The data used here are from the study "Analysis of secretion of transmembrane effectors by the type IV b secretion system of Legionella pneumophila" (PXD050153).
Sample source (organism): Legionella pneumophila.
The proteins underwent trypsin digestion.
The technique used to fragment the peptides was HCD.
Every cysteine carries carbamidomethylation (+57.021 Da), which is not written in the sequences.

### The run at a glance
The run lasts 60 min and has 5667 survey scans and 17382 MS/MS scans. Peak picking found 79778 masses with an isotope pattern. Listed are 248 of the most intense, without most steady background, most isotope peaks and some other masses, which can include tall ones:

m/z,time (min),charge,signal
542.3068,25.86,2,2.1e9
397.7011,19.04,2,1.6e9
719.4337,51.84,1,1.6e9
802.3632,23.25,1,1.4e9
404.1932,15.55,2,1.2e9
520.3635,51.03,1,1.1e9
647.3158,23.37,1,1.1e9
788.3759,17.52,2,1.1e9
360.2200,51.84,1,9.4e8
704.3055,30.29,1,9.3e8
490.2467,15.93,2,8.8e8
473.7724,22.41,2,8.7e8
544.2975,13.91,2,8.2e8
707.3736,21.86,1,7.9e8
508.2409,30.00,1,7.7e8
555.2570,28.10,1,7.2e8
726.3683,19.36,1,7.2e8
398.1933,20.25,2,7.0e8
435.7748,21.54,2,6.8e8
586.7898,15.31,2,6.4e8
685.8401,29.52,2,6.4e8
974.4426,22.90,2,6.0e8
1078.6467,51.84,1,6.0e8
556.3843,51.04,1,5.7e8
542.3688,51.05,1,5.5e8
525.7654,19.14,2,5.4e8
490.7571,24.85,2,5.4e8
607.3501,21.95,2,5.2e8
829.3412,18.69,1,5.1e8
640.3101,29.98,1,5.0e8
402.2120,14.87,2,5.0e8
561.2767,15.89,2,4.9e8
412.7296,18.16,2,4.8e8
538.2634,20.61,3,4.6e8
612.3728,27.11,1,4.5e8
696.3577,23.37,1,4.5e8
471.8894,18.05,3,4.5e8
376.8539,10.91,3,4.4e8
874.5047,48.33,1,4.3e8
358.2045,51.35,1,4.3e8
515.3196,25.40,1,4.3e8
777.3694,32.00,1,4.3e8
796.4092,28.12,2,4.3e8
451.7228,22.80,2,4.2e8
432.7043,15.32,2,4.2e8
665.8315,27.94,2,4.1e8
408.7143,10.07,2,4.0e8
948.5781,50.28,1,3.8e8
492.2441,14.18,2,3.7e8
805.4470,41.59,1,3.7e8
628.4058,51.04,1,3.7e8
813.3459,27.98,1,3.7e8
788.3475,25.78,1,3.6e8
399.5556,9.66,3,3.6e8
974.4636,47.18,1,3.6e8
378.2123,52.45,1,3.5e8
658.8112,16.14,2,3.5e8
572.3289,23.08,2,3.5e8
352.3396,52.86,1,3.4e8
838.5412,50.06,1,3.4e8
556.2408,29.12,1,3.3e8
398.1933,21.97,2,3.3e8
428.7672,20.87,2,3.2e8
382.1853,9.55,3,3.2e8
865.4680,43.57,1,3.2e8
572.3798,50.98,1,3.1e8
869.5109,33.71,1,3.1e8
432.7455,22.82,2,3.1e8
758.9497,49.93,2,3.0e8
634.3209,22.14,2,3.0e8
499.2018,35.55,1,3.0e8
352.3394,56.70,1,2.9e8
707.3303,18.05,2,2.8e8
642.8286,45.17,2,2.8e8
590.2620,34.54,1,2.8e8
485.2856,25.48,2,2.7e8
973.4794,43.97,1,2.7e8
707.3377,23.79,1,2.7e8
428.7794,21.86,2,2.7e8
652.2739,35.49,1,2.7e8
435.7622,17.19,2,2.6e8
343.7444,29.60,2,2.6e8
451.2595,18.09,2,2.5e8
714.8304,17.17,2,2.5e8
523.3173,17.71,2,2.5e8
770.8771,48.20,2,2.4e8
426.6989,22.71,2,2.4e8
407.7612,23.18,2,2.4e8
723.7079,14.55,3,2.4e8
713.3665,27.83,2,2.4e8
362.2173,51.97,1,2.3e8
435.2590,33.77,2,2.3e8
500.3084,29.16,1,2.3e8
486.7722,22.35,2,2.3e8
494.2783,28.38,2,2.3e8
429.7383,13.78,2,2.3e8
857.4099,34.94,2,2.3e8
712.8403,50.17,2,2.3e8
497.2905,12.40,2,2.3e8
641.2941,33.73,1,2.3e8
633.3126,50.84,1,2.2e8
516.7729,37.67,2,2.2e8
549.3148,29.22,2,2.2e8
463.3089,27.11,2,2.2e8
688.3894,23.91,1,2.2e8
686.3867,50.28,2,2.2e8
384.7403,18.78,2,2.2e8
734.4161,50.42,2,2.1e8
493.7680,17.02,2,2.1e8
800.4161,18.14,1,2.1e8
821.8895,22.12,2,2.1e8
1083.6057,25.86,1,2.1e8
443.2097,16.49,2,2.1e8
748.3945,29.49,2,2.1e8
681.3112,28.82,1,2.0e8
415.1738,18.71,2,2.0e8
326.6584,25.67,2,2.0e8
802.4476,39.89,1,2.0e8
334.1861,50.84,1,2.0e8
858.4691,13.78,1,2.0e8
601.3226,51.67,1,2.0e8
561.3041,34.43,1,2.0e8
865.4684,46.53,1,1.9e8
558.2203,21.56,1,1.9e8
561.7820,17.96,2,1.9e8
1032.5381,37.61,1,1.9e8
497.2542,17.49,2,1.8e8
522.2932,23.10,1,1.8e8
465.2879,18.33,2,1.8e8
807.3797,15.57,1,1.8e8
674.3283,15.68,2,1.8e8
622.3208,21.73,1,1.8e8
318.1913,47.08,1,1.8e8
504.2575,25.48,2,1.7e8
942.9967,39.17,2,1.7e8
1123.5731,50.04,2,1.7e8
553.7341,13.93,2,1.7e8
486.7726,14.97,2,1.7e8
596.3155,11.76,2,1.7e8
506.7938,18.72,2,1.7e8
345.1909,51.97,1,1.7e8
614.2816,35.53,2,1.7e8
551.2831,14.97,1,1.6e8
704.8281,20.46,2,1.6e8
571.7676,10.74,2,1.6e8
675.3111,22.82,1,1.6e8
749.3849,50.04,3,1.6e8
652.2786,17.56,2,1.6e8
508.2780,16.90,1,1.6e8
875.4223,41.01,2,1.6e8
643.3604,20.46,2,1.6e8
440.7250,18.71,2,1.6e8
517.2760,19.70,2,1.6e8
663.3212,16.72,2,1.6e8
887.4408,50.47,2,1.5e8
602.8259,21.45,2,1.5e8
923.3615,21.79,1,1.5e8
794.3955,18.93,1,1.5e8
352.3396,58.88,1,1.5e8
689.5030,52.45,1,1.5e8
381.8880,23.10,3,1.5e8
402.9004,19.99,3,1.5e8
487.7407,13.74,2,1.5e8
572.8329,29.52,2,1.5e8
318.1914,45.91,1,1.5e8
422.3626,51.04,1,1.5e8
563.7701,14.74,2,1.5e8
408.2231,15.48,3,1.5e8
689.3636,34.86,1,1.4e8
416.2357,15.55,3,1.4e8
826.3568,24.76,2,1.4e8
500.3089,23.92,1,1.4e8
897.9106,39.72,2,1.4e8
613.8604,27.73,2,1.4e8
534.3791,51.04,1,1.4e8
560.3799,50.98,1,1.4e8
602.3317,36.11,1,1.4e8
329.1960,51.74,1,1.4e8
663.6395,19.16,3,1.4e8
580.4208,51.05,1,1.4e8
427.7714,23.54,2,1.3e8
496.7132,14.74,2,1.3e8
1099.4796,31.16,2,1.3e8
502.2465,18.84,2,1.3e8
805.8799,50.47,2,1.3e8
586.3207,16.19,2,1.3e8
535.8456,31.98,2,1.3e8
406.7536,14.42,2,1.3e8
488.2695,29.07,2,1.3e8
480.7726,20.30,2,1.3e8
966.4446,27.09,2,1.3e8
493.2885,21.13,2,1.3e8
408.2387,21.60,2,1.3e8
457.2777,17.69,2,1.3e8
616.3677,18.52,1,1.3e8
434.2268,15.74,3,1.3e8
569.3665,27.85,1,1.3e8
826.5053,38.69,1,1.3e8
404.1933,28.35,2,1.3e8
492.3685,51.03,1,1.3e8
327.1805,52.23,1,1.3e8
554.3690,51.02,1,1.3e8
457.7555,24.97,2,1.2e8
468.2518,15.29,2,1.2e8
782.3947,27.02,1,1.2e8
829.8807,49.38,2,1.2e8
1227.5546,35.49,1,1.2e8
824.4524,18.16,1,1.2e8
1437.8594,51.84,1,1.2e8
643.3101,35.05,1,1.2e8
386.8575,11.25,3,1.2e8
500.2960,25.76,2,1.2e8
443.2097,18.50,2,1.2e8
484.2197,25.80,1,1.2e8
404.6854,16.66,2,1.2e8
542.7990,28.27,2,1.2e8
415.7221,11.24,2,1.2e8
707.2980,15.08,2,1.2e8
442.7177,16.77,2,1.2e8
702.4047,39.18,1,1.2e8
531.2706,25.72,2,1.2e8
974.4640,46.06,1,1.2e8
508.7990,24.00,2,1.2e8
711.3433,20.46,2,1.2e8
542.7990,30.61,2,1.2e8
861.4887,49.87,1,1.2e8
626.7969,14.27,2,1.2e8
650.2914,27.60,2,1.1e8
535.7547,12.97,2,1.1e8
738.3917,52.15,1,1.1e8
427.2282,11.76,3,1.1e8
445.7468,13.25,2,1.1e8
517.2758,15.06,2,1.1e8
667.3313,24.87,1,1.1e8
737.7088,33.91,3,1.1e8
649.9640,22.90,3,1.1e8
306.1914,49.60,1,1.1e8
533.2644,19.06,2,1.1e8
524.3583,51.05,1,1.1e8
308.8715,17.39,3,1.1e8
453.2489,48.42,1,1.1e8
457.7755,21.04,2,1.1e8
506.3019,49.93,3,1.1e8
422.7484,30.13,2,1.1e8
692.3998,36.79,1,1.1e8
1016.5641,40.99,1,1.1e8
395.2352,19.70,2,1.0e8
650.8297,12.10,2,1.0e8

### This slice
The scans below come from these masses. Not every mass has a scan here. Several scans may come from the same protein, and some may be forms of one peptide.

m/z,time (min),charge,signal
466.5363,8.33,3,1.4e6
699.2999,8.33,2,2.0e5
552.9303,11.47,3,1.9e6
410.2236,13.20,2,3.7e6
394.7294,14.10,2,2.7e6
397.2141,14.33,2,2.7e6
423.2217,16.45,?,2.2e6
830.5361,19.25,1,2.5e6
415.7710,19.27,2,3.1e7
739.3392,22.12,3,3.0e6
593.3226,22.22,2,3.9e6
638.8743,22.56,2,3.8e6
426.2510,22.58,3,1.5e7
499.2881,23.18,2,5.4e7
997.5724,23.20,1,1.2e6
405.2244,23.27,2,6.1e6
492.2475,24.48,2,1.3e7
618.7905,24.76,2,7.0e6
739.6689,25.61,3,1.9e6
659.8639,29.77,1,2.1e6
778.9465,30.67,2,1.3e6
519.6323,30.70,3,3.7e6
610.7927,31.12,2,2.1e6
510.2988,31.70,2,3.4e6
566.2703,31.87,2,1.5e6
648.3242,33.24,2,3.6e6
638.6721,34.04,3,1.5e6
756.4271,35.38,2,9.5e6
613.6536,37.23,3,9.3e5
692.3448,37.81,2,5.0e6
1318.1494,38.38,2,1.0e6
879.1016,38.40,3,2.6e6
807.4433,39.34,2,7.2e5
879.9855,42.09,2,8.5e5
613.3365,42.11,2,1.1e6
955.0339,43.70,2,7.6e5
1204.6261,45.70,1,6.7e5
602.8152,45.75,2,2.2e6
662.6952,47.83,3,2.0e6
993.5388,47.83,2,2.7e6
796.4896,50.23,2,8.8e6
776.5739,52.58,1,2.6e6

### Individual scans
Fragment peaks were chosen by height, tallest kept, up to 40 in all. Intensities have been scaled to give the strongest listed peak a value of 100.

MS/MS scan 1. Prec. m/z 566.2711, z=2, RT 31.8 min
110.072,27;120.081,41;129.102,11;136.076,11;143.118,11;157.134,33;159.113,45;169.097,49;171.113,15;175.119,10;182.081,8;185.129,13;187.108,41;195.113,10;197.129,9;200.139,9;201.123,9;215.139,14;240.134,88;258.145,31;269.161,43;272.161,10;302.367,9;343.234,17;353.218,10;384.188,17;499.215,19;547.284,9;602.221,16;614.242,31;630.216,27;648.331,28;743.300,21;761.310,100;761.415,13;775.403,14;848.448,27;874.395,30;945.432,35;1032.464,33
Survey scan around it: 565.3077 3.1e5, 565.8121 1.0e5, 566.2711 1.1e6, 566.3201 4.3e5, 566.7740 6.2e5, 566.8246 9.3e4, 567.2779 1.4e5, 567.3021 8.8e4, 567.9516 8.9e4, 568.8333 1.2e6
Putative IDs:
1. VSAIFDDDHI (very strong, 99%)
Peak labels: 110.072 imm. H; 120.081 imm. F; 157.134 int. AI-CO; 159.113 a2; 169.097 b2-H2O; 185.129 int. AI; 187.108 b2; 240.134 b3-H2O; 258.145 b3; 269.161 y2; 272.161 int. SAI; 353.218 b4-H2O; 384.188 y3; 499.215 y4; 614.242 y5; 743.300 y6-H2O; 761.310 y6; 874.395 y7; 945.432 y8; 1032.464 y9

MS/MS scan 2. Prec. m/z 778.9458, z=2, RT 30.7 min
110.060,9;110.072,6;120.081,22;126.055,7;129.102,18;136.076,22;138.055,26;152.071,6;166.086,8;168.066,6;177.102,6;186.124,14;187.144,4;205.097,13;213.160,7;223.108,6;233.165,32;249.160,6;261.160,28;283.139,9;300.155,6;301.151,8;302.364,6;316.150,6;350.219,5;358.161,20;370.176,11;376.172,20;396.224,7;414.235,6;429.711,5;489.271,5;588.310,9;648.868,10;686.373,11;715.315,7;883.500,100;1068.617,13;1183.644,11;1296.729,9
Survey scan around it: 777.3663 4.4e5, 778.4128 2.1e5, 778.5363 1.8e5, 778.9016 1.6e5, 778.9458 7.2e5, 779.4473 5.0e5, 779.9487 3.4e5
Putative IDs:
1. FILDGKPVVGENIR (strong, 90%)
Peak labels: 120.081 imm. F; 186.124 int. GK; 233.165 a2; 261.160 b2; 301.151 int. DGK; 414.235 int. LDGK; 489.271 b4; 588.310 y5; 648.868 y12++; 883.500 y8; 1068.617 y10; 1183.644 y11; 1296.729 y12

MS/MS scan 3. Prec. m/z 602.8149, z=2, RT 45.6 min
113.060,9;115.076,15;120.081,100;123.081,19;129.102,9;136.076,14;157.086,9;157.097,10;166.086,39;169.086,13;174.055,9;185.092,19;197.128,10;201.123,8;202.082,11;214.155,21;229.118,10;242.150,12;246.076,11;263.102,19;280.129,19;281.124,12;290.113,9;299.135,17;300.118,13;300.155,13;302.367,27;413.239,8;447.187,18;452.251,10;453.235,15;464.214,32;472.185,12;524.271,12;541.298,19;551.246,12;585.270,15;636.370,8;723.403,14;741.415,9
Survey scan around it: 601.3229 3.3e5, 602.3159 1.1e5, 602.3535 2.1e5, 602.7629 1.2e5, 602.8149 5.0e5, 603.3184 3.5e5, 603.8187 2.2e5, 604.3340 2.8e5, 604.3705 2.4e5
Putative IDs:
1. QILDALSPSNF (very strong, 99%)
Peak labels: 120.081 imm. F; 157.097 int. SP-CO; 166.086 y1; 185.092 int. SP; 201.123 int. LS; 202.082 int. SN; 214.155 a2; 229.118 int. LD; 242.150 b2; 263.102 y2-NH3; 280.129 y2; 281.124 int. PSN-H2O; 299.135 int. PSN; 300.155 int. LDA; 413.239 int. ILDA; 447.187 y4-NH3; 452.251 b4-H2O; 453.235 b4-NH3; 464.214 y4; 524.271 b5-NH3; 541.298 b5; 551.246 y5; 636.370 b6-H2O; 723.403 b7-H2O; 741.415 b7

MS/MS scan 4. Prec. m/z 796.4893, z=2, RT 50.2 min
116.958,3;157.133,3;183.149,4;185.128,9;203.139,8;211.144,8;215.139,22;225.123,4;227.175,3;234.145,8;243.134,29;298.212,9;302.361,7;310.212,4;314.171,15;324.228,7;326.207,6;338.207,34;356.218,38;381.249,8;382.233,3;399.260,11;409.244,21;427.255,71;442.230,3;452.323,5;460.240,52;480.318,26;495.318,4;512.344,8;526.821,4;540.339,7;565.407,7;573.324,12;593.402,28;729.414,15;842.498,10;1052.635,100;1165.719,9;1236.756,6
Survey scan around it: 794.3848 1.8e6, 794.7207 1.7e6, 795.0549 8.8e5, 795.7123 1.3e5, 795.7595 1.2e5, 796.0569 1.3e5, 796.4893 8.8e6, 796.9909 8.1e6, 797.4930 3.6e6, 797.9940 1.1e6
Putative IDs:
1. EILAIPLIGVIPESK (very strong, 99%)
Peak labels: 157.133 int. LA-CO; 183.149 int. IP-CO; 185.128 int. LA; 211.144 int. IP; 215.139 a2; 225.123 b2-H2O; 227.175 int. IL; 234.145 y2; 243.134 b2; 298.212 int. ILA; 310.212 int. VIP; 324.228 int. IPL; 338.207 b3-H2O; 356.218 b3; 381.249 int. PLIG; 399.260 a4; 409.244 b4-H2O; 427.255 b4; 442.230 y4-H2O; 460.240 y4; 480.318 int. PLIGV; 512.344 a5; 526.821 y10++; 540.339 b5; 573.324 y5; 593.402 int. PLIGVI; 729.414 y7; 842.498 y8; 1052.635 y10; 1165.719 y11; 1236.756 y12

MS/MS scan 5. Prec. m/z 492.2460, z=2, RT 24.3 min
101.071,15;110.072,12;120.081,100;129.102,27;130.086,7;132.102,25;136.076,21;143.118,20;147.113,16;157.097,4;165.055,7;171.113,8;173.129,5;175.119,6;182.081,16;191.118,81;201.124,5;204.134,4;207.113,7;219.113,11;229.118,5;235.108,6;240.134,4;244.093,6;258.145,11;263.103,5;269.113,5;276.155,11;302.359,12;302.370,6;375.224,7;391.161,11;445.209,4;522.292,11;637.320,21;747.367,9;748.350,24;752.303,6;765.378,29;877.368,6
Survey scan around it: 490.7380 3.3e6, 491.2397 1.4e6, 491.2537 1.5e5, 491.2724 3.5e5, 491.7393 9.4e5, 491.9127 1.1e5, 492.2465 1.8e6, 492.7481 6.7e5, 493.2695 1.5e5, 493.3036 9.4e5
Putative IDs:
1. AFQDFVEK (very strong, 99%)
Peak labels: 101.071 imm. Q; 120.081 imm. F; 129.102 y1-H2O; 130.086 y1-NH3; 147.113 y1; 191.118 a2; 201.124 int. VE-CO; 219.113 b2; 229.118 int. VE; 235.108 int. DF-CO; 244.093 int. QD; 258.145 y2-H2O; 263.103 int. DF; 276.155 y2; 375.224 y3; 391.161 int. FQD; 522.292 y4; 637.320 y5; 747.367 y6-H2O; 748.350 y6-NH3; 765.378 y6

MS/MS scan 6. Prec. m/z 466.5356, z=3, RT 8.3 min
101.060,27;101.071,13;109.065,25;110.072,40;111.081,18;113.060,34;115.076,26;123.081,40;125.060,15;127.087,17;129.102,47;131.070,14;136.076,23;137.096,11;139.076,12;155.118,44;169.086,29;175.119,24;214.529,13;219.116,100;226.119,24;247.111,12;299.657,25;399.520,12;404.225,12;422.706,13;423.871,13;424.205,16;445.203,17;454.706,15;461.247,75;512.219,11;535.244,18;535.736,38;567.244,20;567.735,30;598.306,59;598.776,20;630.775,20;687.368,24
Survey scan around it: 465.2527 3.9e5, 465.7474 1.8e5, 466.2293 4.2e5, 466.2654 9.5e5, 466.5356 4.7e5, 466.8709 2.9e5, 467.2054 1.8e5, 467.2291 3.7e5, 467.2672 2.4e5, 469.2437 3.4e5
Putative IDs:
1. M[Oxidation]VQDYM[Oxidation]HGTQR (very strong, 99%)
Peak labels: 101.071 imm. Q; 110.072 imm. H; 136.076 imm. Y; 175.119 y1; 219.116 a2; 247.111 b2; 299.657 y5++; 404.225 y3; 422.706 y7-CH4SO++; 445.203 precursor-CH4SO+++; 454.706 y7++; 461.247 y4; 512.219 y8++; 567.244 y9-H2O++; 567.735 y9-NH3++; 598.306 y5

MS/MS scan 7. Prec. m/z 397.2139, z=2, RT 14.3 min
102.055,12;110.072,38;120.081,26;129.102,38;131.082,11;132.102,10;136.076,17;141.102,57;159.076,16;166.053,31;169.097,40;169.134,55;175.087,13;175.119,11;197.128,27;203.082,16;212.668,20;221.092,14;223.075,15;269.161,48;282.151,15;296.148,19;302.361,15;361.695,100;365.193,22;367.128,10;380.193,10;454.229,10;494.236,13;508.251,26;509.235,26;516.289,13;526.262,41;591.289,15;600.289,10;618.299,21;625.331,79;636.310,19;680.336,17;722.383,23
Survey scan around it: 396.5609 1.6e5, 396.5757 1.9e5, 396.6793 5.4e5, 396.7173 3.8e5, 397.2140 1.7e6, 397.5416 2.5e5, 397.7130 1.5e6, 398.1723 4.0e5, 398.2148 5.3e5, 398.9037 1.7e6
Putative IDs:
1. APVQEHL (very strong, 99%)
Peak labels: 102.055 imm. E; 110.072 imm. H; 132.102 y1; 141.102 a2; 169.097 b2; 169.134 int. PV-CO; 197.128 int. PV; 269.161 y2; 361.695 y6++; 380.193 y3-H2O; 454.229 int. PVQE; 494.236 int. VQEH; 508.251 y4-H2O; 509.235 y4-NH3; 526.262 y4; 591.289 int. PVQEH; 625.331 y5; 722.383 y6

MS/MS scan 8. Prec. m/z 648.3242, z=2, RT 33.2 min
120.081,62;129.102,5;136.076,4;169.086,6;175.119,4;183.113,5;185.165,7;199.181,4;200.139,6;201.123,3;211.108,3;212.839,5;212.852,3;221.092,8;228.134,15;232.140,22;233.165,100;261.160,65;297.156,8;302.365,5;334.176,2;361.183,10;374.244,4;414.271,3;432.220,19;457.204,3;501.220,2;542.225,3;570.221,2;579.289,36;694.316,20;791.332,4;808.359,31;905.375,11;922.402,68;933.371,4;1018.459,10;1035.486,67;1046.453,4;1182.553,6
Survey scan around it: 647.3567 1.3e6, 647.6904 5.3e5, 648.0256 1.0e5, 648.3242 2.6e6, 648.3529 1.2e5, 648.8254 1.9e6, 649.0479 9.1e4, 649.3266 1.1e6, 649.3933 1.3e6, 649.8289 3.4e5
Putative IDs:
1. LFLNNDFAEGR (very strong, 99%)
Peak labels: 120.081 imm. F; 175.119 y1; 200.139 int. LN-CO; 228.134 int. LN; 232.140 y2; 233.165 a2; 261.160 b2; 361.183 y3; 374.244 b3; 432.220 y4; 457.204 int. LNND; 579.289 y5; 694.316 y6; 791.332 y7-NH3; 808.359 y7; 905.375 y8-NH3; 922.402 y8; 1018.459 y9-NH3; 1035.486 y9; 1182.553 y10

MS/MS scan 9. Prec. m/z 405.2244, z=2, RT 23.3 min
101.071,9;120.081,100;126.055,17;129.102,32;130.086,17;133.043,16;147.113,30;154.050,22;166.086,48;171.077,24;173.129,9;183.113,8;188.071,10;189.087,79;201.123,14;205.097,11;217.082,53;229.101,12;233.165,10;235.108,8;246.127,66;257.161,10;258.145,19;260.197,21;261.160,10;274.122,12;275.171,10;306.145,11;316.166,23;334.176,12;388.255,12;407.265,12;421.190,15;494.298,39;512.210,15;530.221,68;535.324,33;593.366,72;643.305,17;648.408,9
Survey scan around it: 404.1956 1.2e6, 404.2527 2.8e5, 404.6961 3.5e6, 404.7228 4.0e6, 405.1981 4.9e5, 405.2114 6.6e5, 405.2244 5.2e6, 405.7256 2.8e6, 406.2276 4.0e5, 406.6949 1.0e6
Putative IDs:
1. SEVSFLK (strong, 90%)
Peak labels: 120.081 imm. F; 129.102 y1-H2O; 130.086 y1-NH3; 147.113 y1; 189.087 a2; 217.082 b2; 233.165 int. FL-CO; 235.108 int. SF; 260.197 y2; 261.160 int. FL; 316.166 int. VSF-H2O; 334.176 int. VSF; 407.265 y3; 494.298 y4; 593.366 y5

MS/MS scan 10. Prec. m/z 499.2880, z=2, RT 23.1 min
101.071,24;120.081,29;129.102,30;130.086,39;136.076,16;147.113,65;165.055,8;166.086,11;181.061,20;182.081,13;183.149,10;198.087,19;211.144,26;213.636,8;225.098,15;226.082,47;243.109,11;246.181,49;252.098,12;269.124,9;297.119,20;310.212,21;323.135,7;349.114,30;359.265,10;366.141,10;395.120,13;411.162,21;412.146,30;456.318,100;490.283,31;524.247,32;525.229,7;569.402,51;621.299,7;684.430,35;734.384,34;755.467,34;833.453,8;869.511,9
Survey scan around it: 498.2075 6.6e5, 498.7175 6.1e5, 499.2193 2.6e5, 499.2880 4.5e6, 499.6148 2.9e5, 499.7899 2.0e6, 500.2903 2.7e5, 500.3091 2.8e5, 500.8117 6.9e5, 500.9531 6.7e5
Putative IDs:
1. QNADLPLVK (very strong, 99%)
Peak labels: 101.071 a1; 129.102 y1-H2O; 130.086 y1-NH3; 147.113 y1; 183.149 int. LP-CO; 211.144 int. LP; 225.098 b2-H2O; 226.082 b2-NH3; 243.109 b2; 246.181 y2; 297.119 b3-NH3; 310.212 int. PLV; 359.265 y3; 411.162 b4-H2O; 412.146 b4-NH3; 456.318 y4; 490.283 precursor-H2O++; 524.247 b5-H2O; 525.229 b5-NH3; 569.402 y5; 621.299 b6-H2O; 684.430 y6; 734.384 b7-H2O; 755.467 y7; 833.453 b8-H2O; 869.511 y8

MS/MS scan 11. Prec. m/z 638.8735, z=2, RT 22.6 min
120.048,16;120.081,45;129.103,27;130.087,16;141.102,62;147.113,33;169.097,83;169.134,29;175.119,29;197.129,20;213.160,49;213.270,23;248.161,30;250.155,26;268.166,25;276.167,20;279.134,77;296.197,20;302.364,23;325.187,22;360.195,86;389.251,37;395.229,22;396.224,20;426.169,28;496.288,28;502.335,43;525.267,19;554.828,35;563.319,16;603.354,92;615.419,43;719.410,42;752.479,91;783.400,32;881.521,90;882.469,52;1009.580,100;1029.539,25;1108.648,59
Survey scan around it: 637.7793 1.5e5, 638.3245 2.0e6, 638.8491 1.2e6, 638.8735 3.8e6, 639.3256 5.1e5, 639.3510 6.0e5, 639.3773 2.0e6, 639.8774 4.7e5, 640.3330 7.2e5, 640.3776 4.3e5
Relative to scan 7, the neutral mass is about 483.32 Da heavier. Shared peaks include that scan's b2. Moved by the same mass, divided by the ion's charge: scan 7's y1 to 615.419 (y5 here), y2 to 752.479 (y6 here), y4 to 1009.580 (y8 here), y5 to 1108.648 (y9 here), y6++ to 603.354 (y10++ here).
Putative IDs:
1. APVQEHLLLTR (very strong, 99%)
Peak labels: 141.102 a2; 169.097 b2; 169.134 int. PV-CO; 175.119 y1; 197.129 int. PV; 250.155 b3-H2O; 268.166 b3; 276.167 y2; 325.187 int. PVQ; 389.251 y3; 396.224 b4; 496.288 y8-H2O++; 502.335 y4; 525.267 b5; 554.828 y9++; 603.354 y10++; 615.419 y5; 752.479 y6; 881.521 y7; 1009.580 y8; 1108.648 y9

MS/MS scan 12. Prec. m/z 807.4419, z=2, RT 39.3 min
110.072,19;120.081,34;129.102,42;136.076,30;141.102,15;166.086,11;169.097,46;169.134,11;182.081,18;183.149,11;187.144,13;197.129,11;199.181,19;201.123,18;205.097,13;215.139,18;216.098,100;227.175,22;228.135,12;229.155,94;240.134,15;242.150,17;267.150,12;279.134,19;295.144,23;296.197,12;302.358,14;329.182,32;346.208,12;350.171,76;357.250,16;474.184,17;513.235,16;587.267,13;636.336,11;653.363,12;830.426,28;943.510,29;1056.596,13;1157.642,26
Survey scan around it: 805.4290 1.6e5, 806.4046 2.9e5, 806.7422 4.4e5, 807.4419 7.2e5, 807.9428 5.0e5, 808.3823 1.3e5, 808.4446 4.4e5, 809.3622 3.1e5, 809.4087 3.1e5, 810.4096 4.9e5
Putative IDs:
1. TNLQTILSQEEKPL (very strong, 99%)
Peak labels: 216.098 b2; 229.155 y2; 329.182 b3; 357.250 y3; 474.184 int. SQEE; 653.363 b6-H2O; 830.426 y7; 943.510 y8; 1056.596 y9; 1157.642 y10

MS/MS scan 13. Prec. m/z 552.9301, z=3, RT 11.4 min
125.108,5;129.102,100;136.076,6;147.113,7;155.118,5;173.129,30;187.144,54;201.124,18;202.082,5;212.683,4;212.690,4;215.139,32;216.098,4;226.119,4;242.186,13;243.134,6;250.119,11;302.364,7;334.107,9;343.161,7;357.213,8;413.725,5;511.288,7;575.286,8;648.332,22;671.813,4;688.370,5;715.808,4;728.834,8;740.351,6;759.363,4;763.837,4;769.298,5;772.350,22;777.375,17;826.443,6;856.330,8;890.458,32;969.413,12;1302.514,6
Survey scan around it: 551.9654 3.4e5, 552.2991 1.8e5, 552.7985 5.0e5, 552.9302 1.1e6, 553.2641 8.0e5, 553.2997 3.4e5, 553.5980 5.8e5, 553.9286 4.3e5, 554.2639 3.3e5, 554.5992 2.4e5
Putative IDs: not identified

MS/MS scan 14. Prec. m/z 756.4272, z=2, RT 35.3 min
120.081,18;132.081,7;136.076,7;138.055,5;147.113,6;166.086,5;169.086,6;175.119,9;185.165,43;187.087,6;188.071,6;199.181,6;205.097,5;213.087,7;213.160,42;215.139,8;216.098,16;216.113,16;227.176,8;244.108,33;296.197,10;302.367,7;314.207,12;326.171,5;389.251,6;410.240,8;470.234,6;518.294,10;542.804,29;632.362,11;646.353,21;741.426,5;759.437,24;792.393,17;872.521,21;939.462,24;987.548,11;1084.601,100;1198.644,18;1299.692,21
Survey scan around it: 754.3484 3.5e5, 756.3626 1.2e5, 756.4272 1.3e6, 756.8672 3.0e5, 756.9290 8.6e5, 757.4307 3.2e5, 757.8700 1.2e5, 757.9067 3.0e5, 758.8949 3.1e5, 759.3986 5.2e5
Putative IDs:
1. VLTNPDLLQETIR (very strong, 99%)
Peak labels: 175.119 y1; 185.165 a2; 199.181 int. LL-CO; 213.087 int. PD; 213.160 b2; 215.139 int. LT; 216.098 int. TN; 227.176 int. LL; 296.197 b3-H2O; 314.207 b3; 326.171 int. PDL; 389.251 y3; 410.240 b4-H2O; 518.294 y4; 542.804 y9++; 646.353 y5; 741.426 y6-H2O; 759.437 y6; 872.521 y7; 987.548 y8; 1084.601 y9; 1198.644 y10; 1299.692 y11

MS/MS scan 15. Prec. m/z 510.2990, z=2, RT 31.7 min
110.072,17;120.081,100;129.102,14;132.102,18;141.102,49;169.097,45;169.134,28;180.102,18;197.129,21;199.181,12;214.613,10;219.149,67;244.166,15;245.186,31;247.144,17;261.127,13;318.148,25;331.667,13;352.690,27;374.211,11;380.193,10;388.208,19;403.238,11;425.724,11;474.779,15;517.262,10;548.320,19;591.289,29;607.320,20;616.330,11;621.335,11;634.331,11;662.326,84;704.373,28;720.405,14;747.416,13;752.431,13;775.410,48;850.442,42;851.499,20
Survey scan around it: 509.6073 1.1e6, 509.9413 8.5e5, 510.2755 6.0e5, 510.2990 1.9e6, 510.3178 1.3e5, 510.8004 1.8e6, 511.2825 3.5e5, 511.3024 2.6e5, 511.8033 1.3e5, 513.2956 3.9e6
Compared with scan 7, the neutral mass is about 226.17 Da heavier. Shared peaks include that scan's b2 and y1. Moved by the same mass, divided by the ion's charge: that scan's y4 to 752.431 (y6 here), y5 to 851.499 (y7 here), y6++ to 474.779 (y8++ here).
Putative IDs:
1. APVQEHLLL (very strong, 99%)
Peak labels: 110.072 imm. H; 132.102 y1; 141.102 a2; 169.097 b2; 245.186 y2; 331.667 b6++; 380.193 int. EHL; 388.208 b7++; 474.779 y8++; 591.289 int. PVQEH; 634.331 a6; 662.326 b6; 704.373 int. PVQEHL; 747.416 a7; 752.431 y6; 775.410 b7; 851.499 y7

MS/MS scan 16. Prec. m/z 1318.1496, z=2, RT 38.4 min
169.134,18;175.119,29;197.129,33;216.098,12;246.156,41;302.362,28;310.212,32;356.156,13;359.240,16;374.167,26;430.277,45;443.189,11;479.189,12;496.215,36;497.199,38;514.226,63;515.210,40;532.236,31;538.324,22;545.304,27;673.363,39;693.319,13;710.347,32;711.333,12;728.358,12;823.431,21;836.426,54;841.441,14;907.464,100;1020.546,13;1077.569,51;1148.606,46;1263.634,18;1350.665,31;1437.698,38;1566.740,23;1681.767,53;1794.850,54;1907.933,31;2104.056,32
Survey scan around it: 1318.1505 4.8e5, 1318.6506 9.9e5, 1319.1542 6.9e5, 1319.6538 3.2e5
Putative IDs:
1. ASNTGTPVILDESSDAGIAYQDAIAR (very strong, 99%)
Peak labels: 169.134 int. PV-CO; 175.119 y1; 197.129 int. PV; 216.098 int. NT; 246.156 y2; 310.212 int. PVI; 356.156 b4-H2O; 359.240 y3; 374.167 b4; 430.277 y4; 514.226 b6-H2O; 515.210 b6-NH3; 532.236 b6; 538.324 int. PVILD; 545.304 y5; 673.363 y6; 710.347 b8-H2O; 711.333 b8-NH3; 728.358 b8; 823.431 b9-H2O; 836.426 y7; 841.441 b9; 907.464 y8; 1020.546 y9; 1077.569 y10; 1148.606 y11; 1263.634 y12; 1350.665 y13; 1437.698 y14; 1566.740 y15; 1681.767 y16; 1794.850 y17; 1907.933 y18; 2104.056 y20

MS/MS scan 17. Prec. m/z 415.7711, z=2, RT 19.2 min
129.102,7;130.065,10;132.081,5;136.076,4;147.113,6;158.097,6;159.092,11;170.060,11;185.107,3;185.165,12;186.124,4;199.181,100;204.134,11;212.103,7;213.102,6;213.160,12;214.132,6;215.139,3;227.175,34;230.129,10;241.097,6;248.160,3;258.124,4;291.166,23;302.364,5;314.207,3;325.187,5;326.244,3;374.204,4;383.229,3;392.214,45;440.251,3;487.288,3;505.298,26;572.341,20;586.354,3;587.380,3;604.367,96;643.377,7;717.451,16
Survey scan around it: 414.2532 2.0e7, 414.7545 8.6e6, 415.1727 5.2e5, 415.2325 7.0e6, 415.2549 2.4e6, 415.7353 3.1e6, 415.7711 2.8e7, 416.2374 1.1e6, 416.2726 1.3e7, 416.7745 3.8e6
Putative IDs:
1. IIVITSGK (very strong, 99%)
Peak labels: 129.102 y1-H2O; 147.113 y1; 185.165 int. IV-CO; 186.124 y2-H2O; 199.181 a2; 204.134 y2; 213.160 int. IV; 215.139 int. IT; 227.175 b2; 291.166 y3; 314.207 int. VIT; 326.244 b3; 374.204 y4-H2O; 392.214 y4; 487.288 y5-H2O; 505.298 y5; 586.354 y6-H2O; 604.367 y6; 717.451 y7

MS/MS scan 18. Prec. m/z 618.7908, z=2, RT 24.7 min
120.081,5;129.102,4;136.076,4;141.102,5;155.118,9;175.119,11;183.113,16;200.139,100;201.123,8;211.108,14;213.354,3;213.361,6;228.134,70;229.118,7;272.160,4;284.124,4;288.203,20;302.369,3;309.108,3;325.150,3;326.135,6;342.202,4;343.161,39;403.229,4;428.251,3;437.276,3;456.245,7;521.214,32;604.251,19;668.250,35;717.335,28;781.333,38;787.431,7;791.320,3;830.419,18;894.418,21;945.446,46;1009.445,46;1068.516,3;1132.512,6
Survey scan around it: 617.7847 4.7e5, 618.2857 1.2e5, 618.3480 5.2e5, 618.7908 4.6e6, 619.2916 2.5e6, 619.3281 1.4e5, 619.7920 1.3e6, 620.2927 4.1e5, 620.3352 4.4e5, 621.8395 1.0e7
Putative IDs:
1. NLDIIM[Oxidation]GCER (very strong, 99%)
Peak labels: 175.119 y1; 200.139 a2; 201.123 int. LD-CO; 211.108 b2-NH3; 228.134 b2; 229.118 int. LD; 325.150 b3-H2O; 326.135 b3-NH3; 342.202 int. LDI; 343.161 b3; 428.251 a4; 456.245 b4; 521.214 y4; 604.251 y5-CH4SO; 668.250 y5; 717.335 y6-CH4SO; 781.333 y6; 830.419 y7-CH4SO; 894.418 y7; 945.446 y8-CH4SO; 1009.445 y8

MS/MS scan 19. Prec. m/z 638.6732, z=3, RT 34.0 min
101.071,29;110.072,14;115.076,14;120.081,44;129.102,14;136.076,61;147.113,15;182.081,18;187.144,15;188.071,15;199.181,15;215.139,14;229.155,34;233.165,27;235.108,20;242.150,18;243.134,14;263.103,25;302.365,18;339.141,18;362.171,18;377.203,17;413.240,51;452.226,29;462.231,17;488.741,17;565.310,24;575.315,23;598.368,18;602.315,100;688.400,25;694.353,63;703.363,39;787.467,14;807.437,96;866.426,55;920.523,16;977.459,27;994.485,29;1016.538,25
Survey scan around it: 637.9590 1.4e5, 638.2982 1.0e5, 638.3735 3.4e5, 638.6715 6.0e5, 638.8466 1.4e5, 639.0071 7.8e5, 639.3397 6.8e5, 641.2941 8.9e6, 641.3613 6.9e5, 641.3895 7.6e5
Putative IDs:
1. SNHLIELIQYTPQTEK (very strong, 99%)
Peak labels: 101.071 imm. Q; 110.072 imm. H; 129.102 y1-H2O; 136.076 imm. Y; 147.113 y1; 215.139 int. IE-CO; 242.150 int. IQ; 243.134 int. IE; 339.141 b3; 362.171 int. YTP; 377.203 y3; 452.226 b4; 488.741 y8-H2O++; 565.310 b5; 602.315 y5; 694.353 b6; 703.363 y6; 807.437 b7; 866.426 y7; 920.523 b8; 977.459 y8-NH3; 994.485 y8

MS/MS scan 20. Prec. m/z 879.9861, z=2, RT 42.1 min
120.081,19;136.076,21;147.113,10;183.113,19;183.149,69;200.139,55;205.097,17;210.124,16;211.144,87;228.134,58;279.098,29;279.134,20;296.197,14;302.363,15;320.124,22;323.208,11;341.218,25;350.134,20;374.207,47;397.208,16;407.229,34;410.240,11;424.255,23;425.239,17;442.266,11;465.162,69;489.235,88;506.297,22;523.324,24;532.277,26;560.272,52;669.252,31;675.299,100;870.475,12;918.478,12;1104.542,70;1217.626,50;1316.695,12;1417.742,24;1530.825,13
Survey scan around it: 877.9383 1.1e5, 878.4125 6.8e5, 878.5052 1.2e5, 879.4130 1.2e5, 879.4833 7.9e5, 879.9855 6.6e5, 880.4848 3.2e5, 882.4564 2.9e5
Putative IDs:
1. QVITVLGEEEATDLIK picked at isotope +1 (strong, 90%)
Peak labels: 147.113 y1; 200.139 a2; 210.124 b2-H2O; 228.134 b2; 323.208 b3-H2O; 341.218 b3; 424.255 b4-H2O; 425.239 b4-NH3; 442.266 b4; 523.324 b5-H2O; 870.475 precursor-H2O++; 918.478 y8; 1104.542 y10; 1217.626 y11; 1316.695 y12; 1417.742 y13; 1530.825 y14

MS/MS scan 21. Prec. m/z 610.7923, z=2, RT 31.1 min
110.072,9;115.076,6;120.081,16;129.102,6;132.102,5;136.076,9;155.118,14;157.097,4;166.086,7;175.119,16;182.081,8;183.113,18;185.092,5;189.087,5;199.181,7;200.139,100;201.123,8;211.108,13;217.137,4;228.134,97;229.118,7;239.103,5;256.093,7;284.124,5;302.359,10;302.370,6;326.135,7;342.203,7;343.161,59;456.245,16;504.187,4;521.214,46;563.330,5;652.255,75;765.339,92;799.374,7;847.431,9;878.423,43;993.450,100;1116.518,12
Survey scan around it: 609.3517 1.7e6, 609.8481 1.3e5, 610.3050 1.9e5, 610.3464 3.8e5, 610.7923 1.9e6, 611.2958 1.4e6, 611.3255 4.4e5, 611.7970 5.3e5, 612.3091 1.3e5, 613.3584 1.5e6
Against scan 18, this peptide measures about 16.00 Da lighter. The peaks in common include that scan's b2, b3, b4, y1 and y4. Moved by the same mass: scan 18's y5 to 652.255, y6 to 765.339, y7 to 878.423, y8 to 993.450.
Putative IDs:
1. NLDIIMGCER (very strong, 99%)
Peak labels: 175.119 y1; 200.139 a2; 201.123 int. LD-CO; 211.108 b2-NH3; 228.134 b2; 229.118 int. LD; 326.135 b3-NH3; 342.203 int. LDI; 343.161 b3; 456.245 b4; 504.187 y4-NH3; 521.214 y4; 652.255 y5; 765.339 y6; 878.423 y7; 993.450 y8

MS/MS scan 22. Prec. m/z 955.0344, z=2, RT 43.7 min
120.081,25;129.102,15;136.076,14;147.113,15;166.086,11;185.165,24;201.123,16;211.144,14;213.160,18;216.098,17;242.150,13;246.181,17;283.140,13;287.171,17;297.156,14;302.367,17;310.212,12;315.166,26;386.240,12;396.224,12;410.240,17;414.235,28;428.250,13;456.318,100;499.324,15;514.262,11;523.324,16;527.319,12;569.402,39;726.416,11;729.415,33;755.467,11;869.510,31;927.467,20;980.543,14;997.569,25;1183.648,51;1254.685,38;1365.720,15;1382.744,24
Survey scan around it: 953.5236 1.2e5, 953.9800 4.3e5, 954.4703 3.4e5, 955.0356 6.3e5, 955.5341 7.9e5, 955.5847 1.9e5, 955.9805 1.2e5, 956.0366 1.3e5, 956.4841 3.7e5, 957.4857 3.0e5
Against scan 10, the neutral mass is about 911.49 Da heavier. The peaks in common include that scan's y1, y2, y4, y5, y7 and y8.
Putative IDs:
1. VLSGGIQAWQNADLPLVK (very strong, 99%)
Peak labels: 129.102 y1-H2O; 147.113 y1; 185.165 a2; 201.123 int. LS; 211.144 int. LP; 213.160 b2; 242.150 int. IQ; 246.181 y2; 310.212 int. PLV; 315.166 int. LSGG; 386.240 a5; 396.224 b5-H2O; 414.235 b5; 456.318 y4; 499.324 a6; 527.319 b6; 569.402 y5; 726.416 b8; 755.467 y7; 869.510 y8; 980.543 y9-NH3; 997.569 y9; 1183.648 y10; 1254.685 y11; 1365.720 y12-NH3; 1382.744 y12

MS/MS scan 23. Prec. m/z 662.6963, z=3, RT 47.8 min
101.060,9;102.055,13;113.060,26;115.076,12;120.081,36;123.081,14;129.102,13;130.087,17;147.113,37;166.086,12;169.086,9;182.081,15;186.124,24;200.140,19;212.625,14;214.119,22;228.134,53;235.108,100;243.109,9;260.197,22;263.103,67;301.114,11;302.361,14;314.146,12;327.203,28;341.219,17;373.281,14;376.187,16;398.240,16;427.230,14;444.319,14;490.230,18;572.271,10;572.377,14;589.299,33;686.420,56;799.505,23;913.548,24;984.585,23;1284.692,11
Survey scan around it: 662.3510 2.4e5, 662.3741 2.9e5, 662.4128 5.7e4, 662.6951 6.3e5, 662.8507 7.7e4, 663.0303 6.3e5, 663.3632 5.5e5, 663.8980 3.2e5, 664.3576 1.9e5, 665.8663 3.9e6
Putative IDs:
1. DFINVINGEANLNQALIK (very strong, 99%)
Peak labels: 102.055 imm. E; 120.081 imm. F; 129.102 y1-H2O; 130.087 y1-NH3; 147.113 y1; 186.124 int. NV-CO; 200.140 int. IN-CO; 214.119 int. NV; 228.134 int. IN; 235.108 a2; 243.109 int. NQ; 260.197 y2; 263.103 b2; 301.114 int. NGE; 314.146 int. NQA; 327.203 int. INV; 373.281 y3; 376.187 b3; 427.230 int. LNQA; 444.319 y4; 490.230 b4; 572.271 b5-NH3; 572.377 y5; 589.299 b5; 686.420 y6; 799.505 y7; 913.548 y8; 984.585 y9; 1284.692 y12

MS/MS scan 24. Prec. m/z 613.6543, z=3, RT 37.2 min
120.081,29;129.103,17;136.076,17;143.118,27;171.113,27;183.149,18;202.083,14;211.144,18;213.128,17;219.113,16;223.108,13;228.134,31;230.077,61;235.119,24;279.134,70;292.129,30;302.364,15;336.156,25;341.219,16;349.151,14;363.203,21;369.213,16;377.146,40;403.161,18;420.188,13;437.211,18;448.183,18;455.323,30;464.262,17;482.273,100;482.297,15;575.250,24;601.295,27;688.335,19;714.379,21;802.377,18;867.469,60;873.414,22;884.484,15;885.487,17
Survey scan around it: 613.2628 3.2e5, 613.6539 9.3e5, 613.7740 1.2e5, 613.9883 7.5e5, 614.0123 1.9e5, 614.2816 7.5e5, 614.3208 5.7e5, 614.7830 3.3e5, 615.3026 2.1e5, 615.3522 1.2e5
Putative IDs:
1. LGAM[Oxidation]DAINAVSNAIPHTK (strong, 90%)
Peak labels: 129.103 y1-H2O; 143.118 a2; 171.113 b2; 464.262 y4-H2O; 482.273 y4; 575.250 b6; 688.335 b7; 802.377 b8; 867.469 y8; 873.414 b9

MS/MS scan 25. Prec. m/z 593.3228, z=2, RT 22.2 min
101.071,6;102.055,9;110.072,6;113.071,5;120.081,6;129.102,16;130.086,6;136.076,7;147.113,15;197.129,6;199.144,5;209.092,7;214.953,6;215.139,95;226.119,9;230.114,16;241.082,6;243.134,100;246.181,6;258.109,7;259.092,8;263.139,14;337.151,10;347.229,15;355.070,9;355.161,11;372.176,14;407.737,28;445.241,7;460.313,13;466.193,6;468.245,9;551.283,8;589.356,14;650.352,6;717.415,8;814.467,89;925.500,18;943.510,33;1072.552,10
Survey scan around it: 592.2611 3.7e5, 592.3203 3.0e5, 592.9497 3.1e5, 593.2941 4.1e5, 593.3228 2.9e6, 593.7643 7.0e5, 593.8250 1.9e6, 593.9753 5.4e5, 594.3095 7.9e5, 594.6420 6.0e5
Putative IDs:
1. LEEPQELTVK (very strong, 99%)
Peak labels: 101.071 imm. Q; 102.055 imm. E; 129.102 y1-H2O; 130.086 y1-NH3; 147.113 y1; 215.139 a2; 226.119 int. PQ; 230.114 int. QE-CO; 241.082 int. EE-H2O; 243.134 b2; 246.181 y2; 258.109 int. QE; 259.092 int. EE; 337.151 int. EPQ-H2O; 347.229 y3; 355.161 int. EPQ; 372.176 b3; 407.737 y7++; 460.313 y4; 468.245 int. PQEL; 589.356 y5; 717.415 y6; 814.467 y7; 925.500 y8-H2O; 943.510 y8; 1072.552 y9

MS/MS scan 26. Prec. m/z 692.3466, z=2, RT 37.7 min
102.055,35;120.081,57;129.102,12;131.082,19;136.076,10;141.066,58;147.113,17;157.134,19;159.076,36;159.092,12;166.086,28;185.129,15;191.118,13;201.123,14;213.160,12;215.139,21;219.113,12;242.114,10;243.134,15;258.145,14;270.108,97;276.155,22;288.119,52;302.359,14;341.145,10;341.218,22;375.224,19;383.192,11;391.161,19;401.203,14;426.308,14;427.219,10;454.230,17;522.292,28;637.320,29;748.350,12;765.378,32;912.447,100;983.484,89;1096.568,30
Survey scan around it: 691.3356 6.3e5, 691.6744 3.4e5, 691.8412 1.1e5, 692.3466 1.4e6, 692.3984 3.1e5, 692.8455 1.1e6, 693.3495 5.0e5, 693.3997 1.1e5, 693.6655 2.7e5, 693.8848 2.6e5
Compared with scan 5, this peptide measures about 400.20 Da heavier. Recurring here: that scan's y1, y2, y3, y4, y5 and y6.
Putative IDs:
1. GTELAFQDFVEK (very strong, 99%)
Peak labels: 102.055 imm. E; 120.081 imm. F; 129.102 y1-H2O; 131.082 a2; 141.066 b2-H2O; 147.113 y1; 157.134 int. LA-CO; 159.076 b2; 185.129 int. LA; 191.118 int. AF-CO; 215.139 int. EL-CO; 219.113 int. AF; 243.134 int. EL; 258.145 y2-H2O; 270.108 b3-H2O; 276.155 y2; 288.119 b3; 375.224 y3; 383.192 y6++; 391.161 int. FQD; 401.203 b4; 454.230 b5-H2O; 522.292 y4; 637.320 y5; 748.350 y6-NH3; 765.378 y6; 912.447 y7; 983.484 y8; 1096.568 y9

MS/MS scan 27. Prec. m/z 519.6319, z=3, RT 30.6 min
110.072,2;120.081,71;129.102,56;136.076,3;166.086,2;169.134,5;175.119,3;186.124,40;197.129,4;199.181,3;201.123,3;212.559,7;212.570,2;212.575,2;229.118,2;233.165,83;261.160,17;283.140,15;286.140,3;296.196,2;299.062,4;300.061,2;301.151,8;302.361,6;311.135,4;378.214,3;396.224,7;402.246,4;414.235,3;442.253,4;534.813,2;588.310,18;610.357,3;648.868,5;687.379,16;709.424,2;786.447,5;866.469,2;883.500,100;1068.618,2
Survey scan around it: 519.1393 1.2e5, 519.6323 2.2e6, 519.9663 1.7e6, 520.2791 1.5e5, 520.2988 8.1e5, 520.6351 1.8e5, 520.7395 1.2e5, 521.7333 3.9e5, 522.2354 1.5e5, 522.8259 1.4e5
Same neutral mass as scan 2, at another charge and at about the same time. The peaks in common include scan 2's b2, y5, y8, y10 and y12++.
Putative IDs:
1. FILDGKPVVGENIR (very strong, 99%)
Peak labels: 120.081 imm. F; 169.134 int. PV-CO; 175.119 y1; 186.124 int. GK; 197.129 int. PV; 201.123 int. LD-CO; 229.118 int. LD; 233.165 a2; 261.160 b2; 286.140 int. LDG; 296.196 int. PVV; 301.151 int. DGK; 402.246 y3; 414.235 int. LDGK; 442.253 y8++; 534.813 y10++; 588.310 y5; 648.868 y12++; 687.379 y6; 786.447 y7; 866.469 y8-NH3; 883.500 y8; 1068.618 y10

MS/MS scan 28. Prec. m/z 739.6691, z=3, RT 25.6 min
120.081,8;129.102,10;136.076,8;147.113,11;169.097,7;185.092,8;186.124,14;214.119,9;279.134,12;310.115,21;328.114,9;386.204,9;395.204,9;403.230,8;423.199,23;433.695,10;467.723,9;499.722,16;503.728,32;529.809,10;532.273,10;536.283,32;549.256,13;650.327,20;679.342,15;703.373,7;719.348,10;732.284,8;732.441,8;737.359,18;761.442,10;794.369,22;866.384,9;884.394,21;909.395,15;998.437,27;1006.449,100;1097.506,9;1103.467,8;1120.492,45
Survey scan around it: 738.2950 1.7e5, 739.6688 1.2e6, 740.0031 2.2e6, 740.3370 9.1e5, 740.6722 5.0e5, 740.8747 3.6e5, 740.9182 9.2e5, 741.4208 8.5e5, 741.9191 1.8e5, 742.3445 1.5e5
Putative IDs:
1. N[Deamidated]GHIINSM[Oxidation]NVNPDDFEQQK (very strong, 98%)
Peak labels: 120.081 imm. F; 129.102 y1-H2O; 147.113 y1; 186.124 int. NV-CO; 214.119 int. NV; 310.115 b3; 328.114 int. PDD; 386.204 y3-NH3; 395.204 a4; 403.230 y3; 423.199 b4; 433.695 b8-H2O++; 499.722 b9++; 503.728 y8++; 532.273 y4; 536.283 b5; 549.256 b10++; 650.327 b6; 679.342 y5; 719.348 b7-H2O; 732.284 int. PDDFEQ; 737.359 b7; 794.369 y6; 866.384 b8-H2O; 884.394 b8; 909.395 y7; 998.437 b9; 1006.449 y8; 1097.506 b10; 1103.467 y9-NH3; 1120.492 y9

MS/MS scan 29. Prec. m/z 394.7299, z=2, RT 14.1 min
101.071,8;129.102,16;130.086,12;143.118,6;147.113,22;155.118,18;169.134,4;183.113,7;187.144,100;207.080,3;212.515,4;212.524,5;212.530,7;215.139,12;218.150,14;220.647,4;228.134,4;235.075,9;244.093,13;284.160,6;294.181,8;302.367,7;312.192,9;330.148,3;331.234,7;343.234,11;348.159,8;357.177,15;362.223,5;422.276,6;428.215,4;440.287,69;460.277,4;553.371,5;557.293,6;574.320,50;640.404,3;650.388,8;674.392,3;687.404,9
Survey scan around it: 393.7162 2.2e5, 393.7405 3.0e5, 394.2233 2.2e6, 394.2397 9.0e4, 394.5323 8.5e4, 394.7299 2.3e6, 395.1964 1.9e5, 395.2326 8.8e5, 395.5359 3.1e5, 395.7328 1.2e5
Putative IDs:
1. TLNELAK (very strong, 99%)
Peak labels: 129.102 y1-H2O; 130.086 y1-NH3; 147.113 y1; 187.144 a2; 215.139 b2; 218.150 y2; 228.134 int. LN; 244.093 int. NE; 331.234 y3; 357.177 int. LNE; 428.215 int. NELA; 460.277 y4; 557.293 y5-NH3; 574.320 y5; 687.404 y6

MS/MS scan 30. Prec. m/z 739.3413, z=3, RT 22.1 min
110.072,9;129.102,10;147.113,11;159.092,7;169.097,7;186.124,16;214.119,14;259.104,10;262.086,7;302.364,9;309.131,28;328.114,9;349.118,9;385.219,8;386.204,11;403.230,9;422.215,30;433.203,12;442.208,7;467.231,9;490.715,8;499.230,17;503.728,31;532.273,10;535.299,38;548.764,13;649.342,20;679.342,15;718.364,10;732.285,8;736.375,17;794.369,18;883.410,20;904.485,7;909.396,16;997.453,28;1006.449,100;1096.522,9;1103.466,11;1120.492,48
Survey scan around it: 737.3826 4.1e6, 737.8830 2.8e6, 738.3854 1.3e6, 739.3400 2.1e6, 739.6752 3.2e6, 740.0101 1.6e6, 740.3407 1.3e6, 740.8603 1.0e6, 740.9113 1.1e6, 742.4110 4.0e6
Against scan 28, this peptide measures about 0.98 Da lighter. Shared peaks include scan 28's y3, y4, y5, y6, y7, y8, y8++ and y9. Moved by the same mass: that scan's b3 to 309.131, b4 to 422.215, b5 to 535.299, b6 to 649.342, b7 to 736.375.
Putative IDs:
1. NGHIINSM[Oxidation]NVNPDDFEQQK (very strong, 99%)
Peak labels: 110.072 imm. H; 129.102 y1-H2O; 147.113 y1; 186.124 int. NV-CO; 214.119 int. NV; 262.086 int. M[Oxidation]N; 309.131 b3; 328.114 int. PDD; 349.118 int. NSM[Oxidation]; 385.219 y3-H2O; 386.204 y3-NH3; 403.230 y3; 422.215 b4; 433.203 b8-H2O++; 442.208 b8++; 490.715 b9-NH3++; 499.230 b9++; 503.728 y8++; 532.273 y4; 535.299 b5; 548.764 b10++; 649.342 b6; 679.342 y5; 718.364 b7-H2O; 732.285 int. PDDFEQ; 736.375 b7; 794.369 y6; 883.410 b8; 909.396 y7; 997.453 b9; 1006.449 y8; 1096.522 b10; 1103.466 y9-NH3; 1120.492 y9

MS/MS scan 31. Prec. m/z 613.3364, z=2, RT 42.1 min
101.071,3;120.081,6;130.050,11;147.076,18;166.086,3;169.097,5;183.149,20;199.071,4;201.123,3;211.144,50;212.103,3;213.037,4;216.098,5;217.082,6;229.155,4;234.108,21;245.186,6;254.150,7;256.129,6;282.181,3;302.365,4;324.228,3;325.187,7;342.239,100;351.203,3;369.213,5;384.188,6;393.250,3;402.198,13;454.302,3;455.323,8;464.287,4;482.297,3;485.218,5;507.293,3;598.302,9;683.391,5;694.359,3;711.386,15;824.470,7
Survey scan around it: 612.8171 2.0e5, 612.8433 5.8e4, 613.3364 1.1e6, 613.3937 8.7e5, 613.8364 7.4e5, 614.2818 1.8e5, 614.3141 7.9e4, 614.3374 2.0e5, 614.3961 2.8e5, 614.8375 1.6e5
Putative IDs:
1. IPNLCILPASQ (very strong, 98%)
Peak labels: 101.071 imm. Q; 130.050 y1-NH3; 147.076 y1; 169.097 int. PA; 183.149 a2; 211.144 b2; 212.103 int. PN; 216.098 y2-H2O; 217.082 y2-NH3; 234.108 y2; 256.129 int. PAS; 282.181 int. LPA; 324.228 int. ILP; 325.187 b3; 369.213 int. LPAS; 384.188 y4-H2O; 402.198 y4; 485.218 int. PNLC; 598.302 b5; 683.391 a6; 694.359 b6-NH3; 711.386 b6; 824.470 b7

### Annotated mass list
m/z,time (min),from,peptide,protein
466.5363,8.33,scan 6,M[Oxidation]VQDYM[Oxidation]HGTQR,Alpha/beta fold hydrolase (A0AAN5T166)
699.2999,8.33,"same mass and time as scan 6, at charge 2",M[Oxidation]VQDYM[Oxidation]HGTQR,Alpha/beta fold hydrolase (A0AAN5T166)
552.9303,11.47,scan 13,not assigned,-
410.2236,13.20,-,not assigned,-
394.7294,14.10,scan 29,TLNELAK,minD
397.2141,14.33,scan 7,APVQEHL,minD
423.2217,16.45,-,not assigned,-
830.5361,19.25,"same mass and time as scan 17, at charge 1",IIVITSGK,minD
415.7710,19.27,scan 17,IIVITSGK,minD
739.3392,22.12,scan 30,NGHIINSM[Oxidation]NVNPDDFEQQK,pspE
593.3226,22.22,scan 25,LEEPQELTVK,ftsY
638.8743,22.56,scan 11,APVQEHLLLTR,minD
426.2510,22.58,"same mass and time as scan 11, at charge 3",APVQEHLLLTR,minD
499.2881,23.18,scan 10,QNADLPLVK,pspE
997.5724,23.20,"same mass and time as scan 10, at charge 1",QNADLPLVK,pspE
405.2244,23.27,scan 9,SEVSFLK,Alpha/beta fold hydrolase (A0AAN5T166)
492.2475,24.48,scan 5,AFQDFVEK,Alpha/beta fold hydrolase (A0AAN5T166)
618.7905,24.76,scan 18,NLDIIM[Oxidation]GCER,minD
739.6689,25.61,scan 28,N[Deamidated]GHIINSM[Oxidation]NVNPDDFEQQK,pspE
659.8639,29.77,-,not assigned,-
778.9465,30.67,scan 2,FILDGKPVVGENIR,Alpha/beta fold hydrolase (A0AAN5T166)
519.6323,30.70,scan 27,FILDGKPVVGENIR,Alpha/beta fold hydrolase (A0AAN5T166)
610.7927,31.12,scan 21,NLDIIMGCER,minD
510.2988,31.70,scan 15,APVQEHLLL,minD
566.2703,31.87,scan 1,VSAIFDDDHI,ftsY
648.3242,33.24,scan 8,LFLNNDFAEGR,Alpha/beta fold hydrolase (A0AAN5T166)
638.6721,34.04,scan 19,SNHLIELIQYTPQTEK,Alpha/beta fold hydrolase (A0AAN5T166)
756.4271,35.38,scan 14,VLTNPDLLQETIR,Alpha/beta fold hydrolase (A0AAN5T166)
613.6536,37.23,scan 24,LGAM[Oxidation]DAINAVSNAIPHTK,Alpha/beta fold hydrolase (A0AAN5T166)
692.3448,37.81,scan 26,GTELAFQDFVEK,Alpha/beta fold hydrolase (A0AAN5T166)
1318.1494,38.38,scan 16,ASNTGTPVILDESSDAGIAYQDAIAR,minD
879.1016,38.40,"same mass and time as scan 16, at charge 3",ASNTGTPVILDESSDAGIAYQDAIAR,minD
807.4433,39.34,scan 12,TNLQTILSQEEKPL,ftsY
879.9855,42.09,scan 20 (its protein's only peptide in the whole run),QVITVLGEEEATDLIK picked at isotope +1,Hsp33 family molecular chaperone HslO (A0AAN5T0G6) (rests on one peptide)
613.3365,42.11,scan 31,IPNLCILPASQ,minD
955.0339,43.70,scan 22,VLSGGIQAWQNADLPLVK,pspE
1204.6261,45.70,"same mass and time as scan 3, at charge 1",QILDALSPSNF,Alpha/beta fold hydrolase (A0AAN5T166)
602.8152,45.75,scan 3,QILDALSPSNF,Alpha/beta fold hydrolase (A0AAN5T166)
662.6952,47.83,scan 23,DFINVINGEANLNQALIK,minD
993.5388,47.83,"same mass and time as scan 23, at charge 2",DFINVINGEANLNQALIK,minD
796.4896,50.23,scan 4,EILAIPLIGVIPESK,minD
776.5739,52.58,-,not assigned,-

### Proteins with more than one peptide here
- Scans 1, 12 and 25: 3 peptides of Signal recognition particle receptor FtsY (ftsY, Q5ZS49). These scans cover residues 45-54, 141-154 and 359-368 of its 368 residues.
- Scans 2, 3, 5, 6, 8, 9, 14, 19, 24, 26 and 27: 10 peptides of Alpha/beta fold hydrolase (JBJ86_10835, A0AAN5T166). These scans cover residues 182-205, 214-225, 253-268, 329-346, 399-405, 436-446 and 473-497 of its 616 residues.
- Scans 4, 7, 11, 15, 16, 17, 18, 21, 23, 29 and 31: 10 peptides of Septum site-determining protein MinD (minD, Q5ZUR8). These scans cover residues 4-11, 45-54, 59-76, 80-90, 105-111, 171-181, 200-214 and 219-244 of its 276 residues.
- Scans 10, 22, 28 and 30: 3 peptides of Rhodanese sulfurtransferase like protein (pspE, A0A131MSK0). These scans cover residues 67-85 and 120-137 of its 139 residues.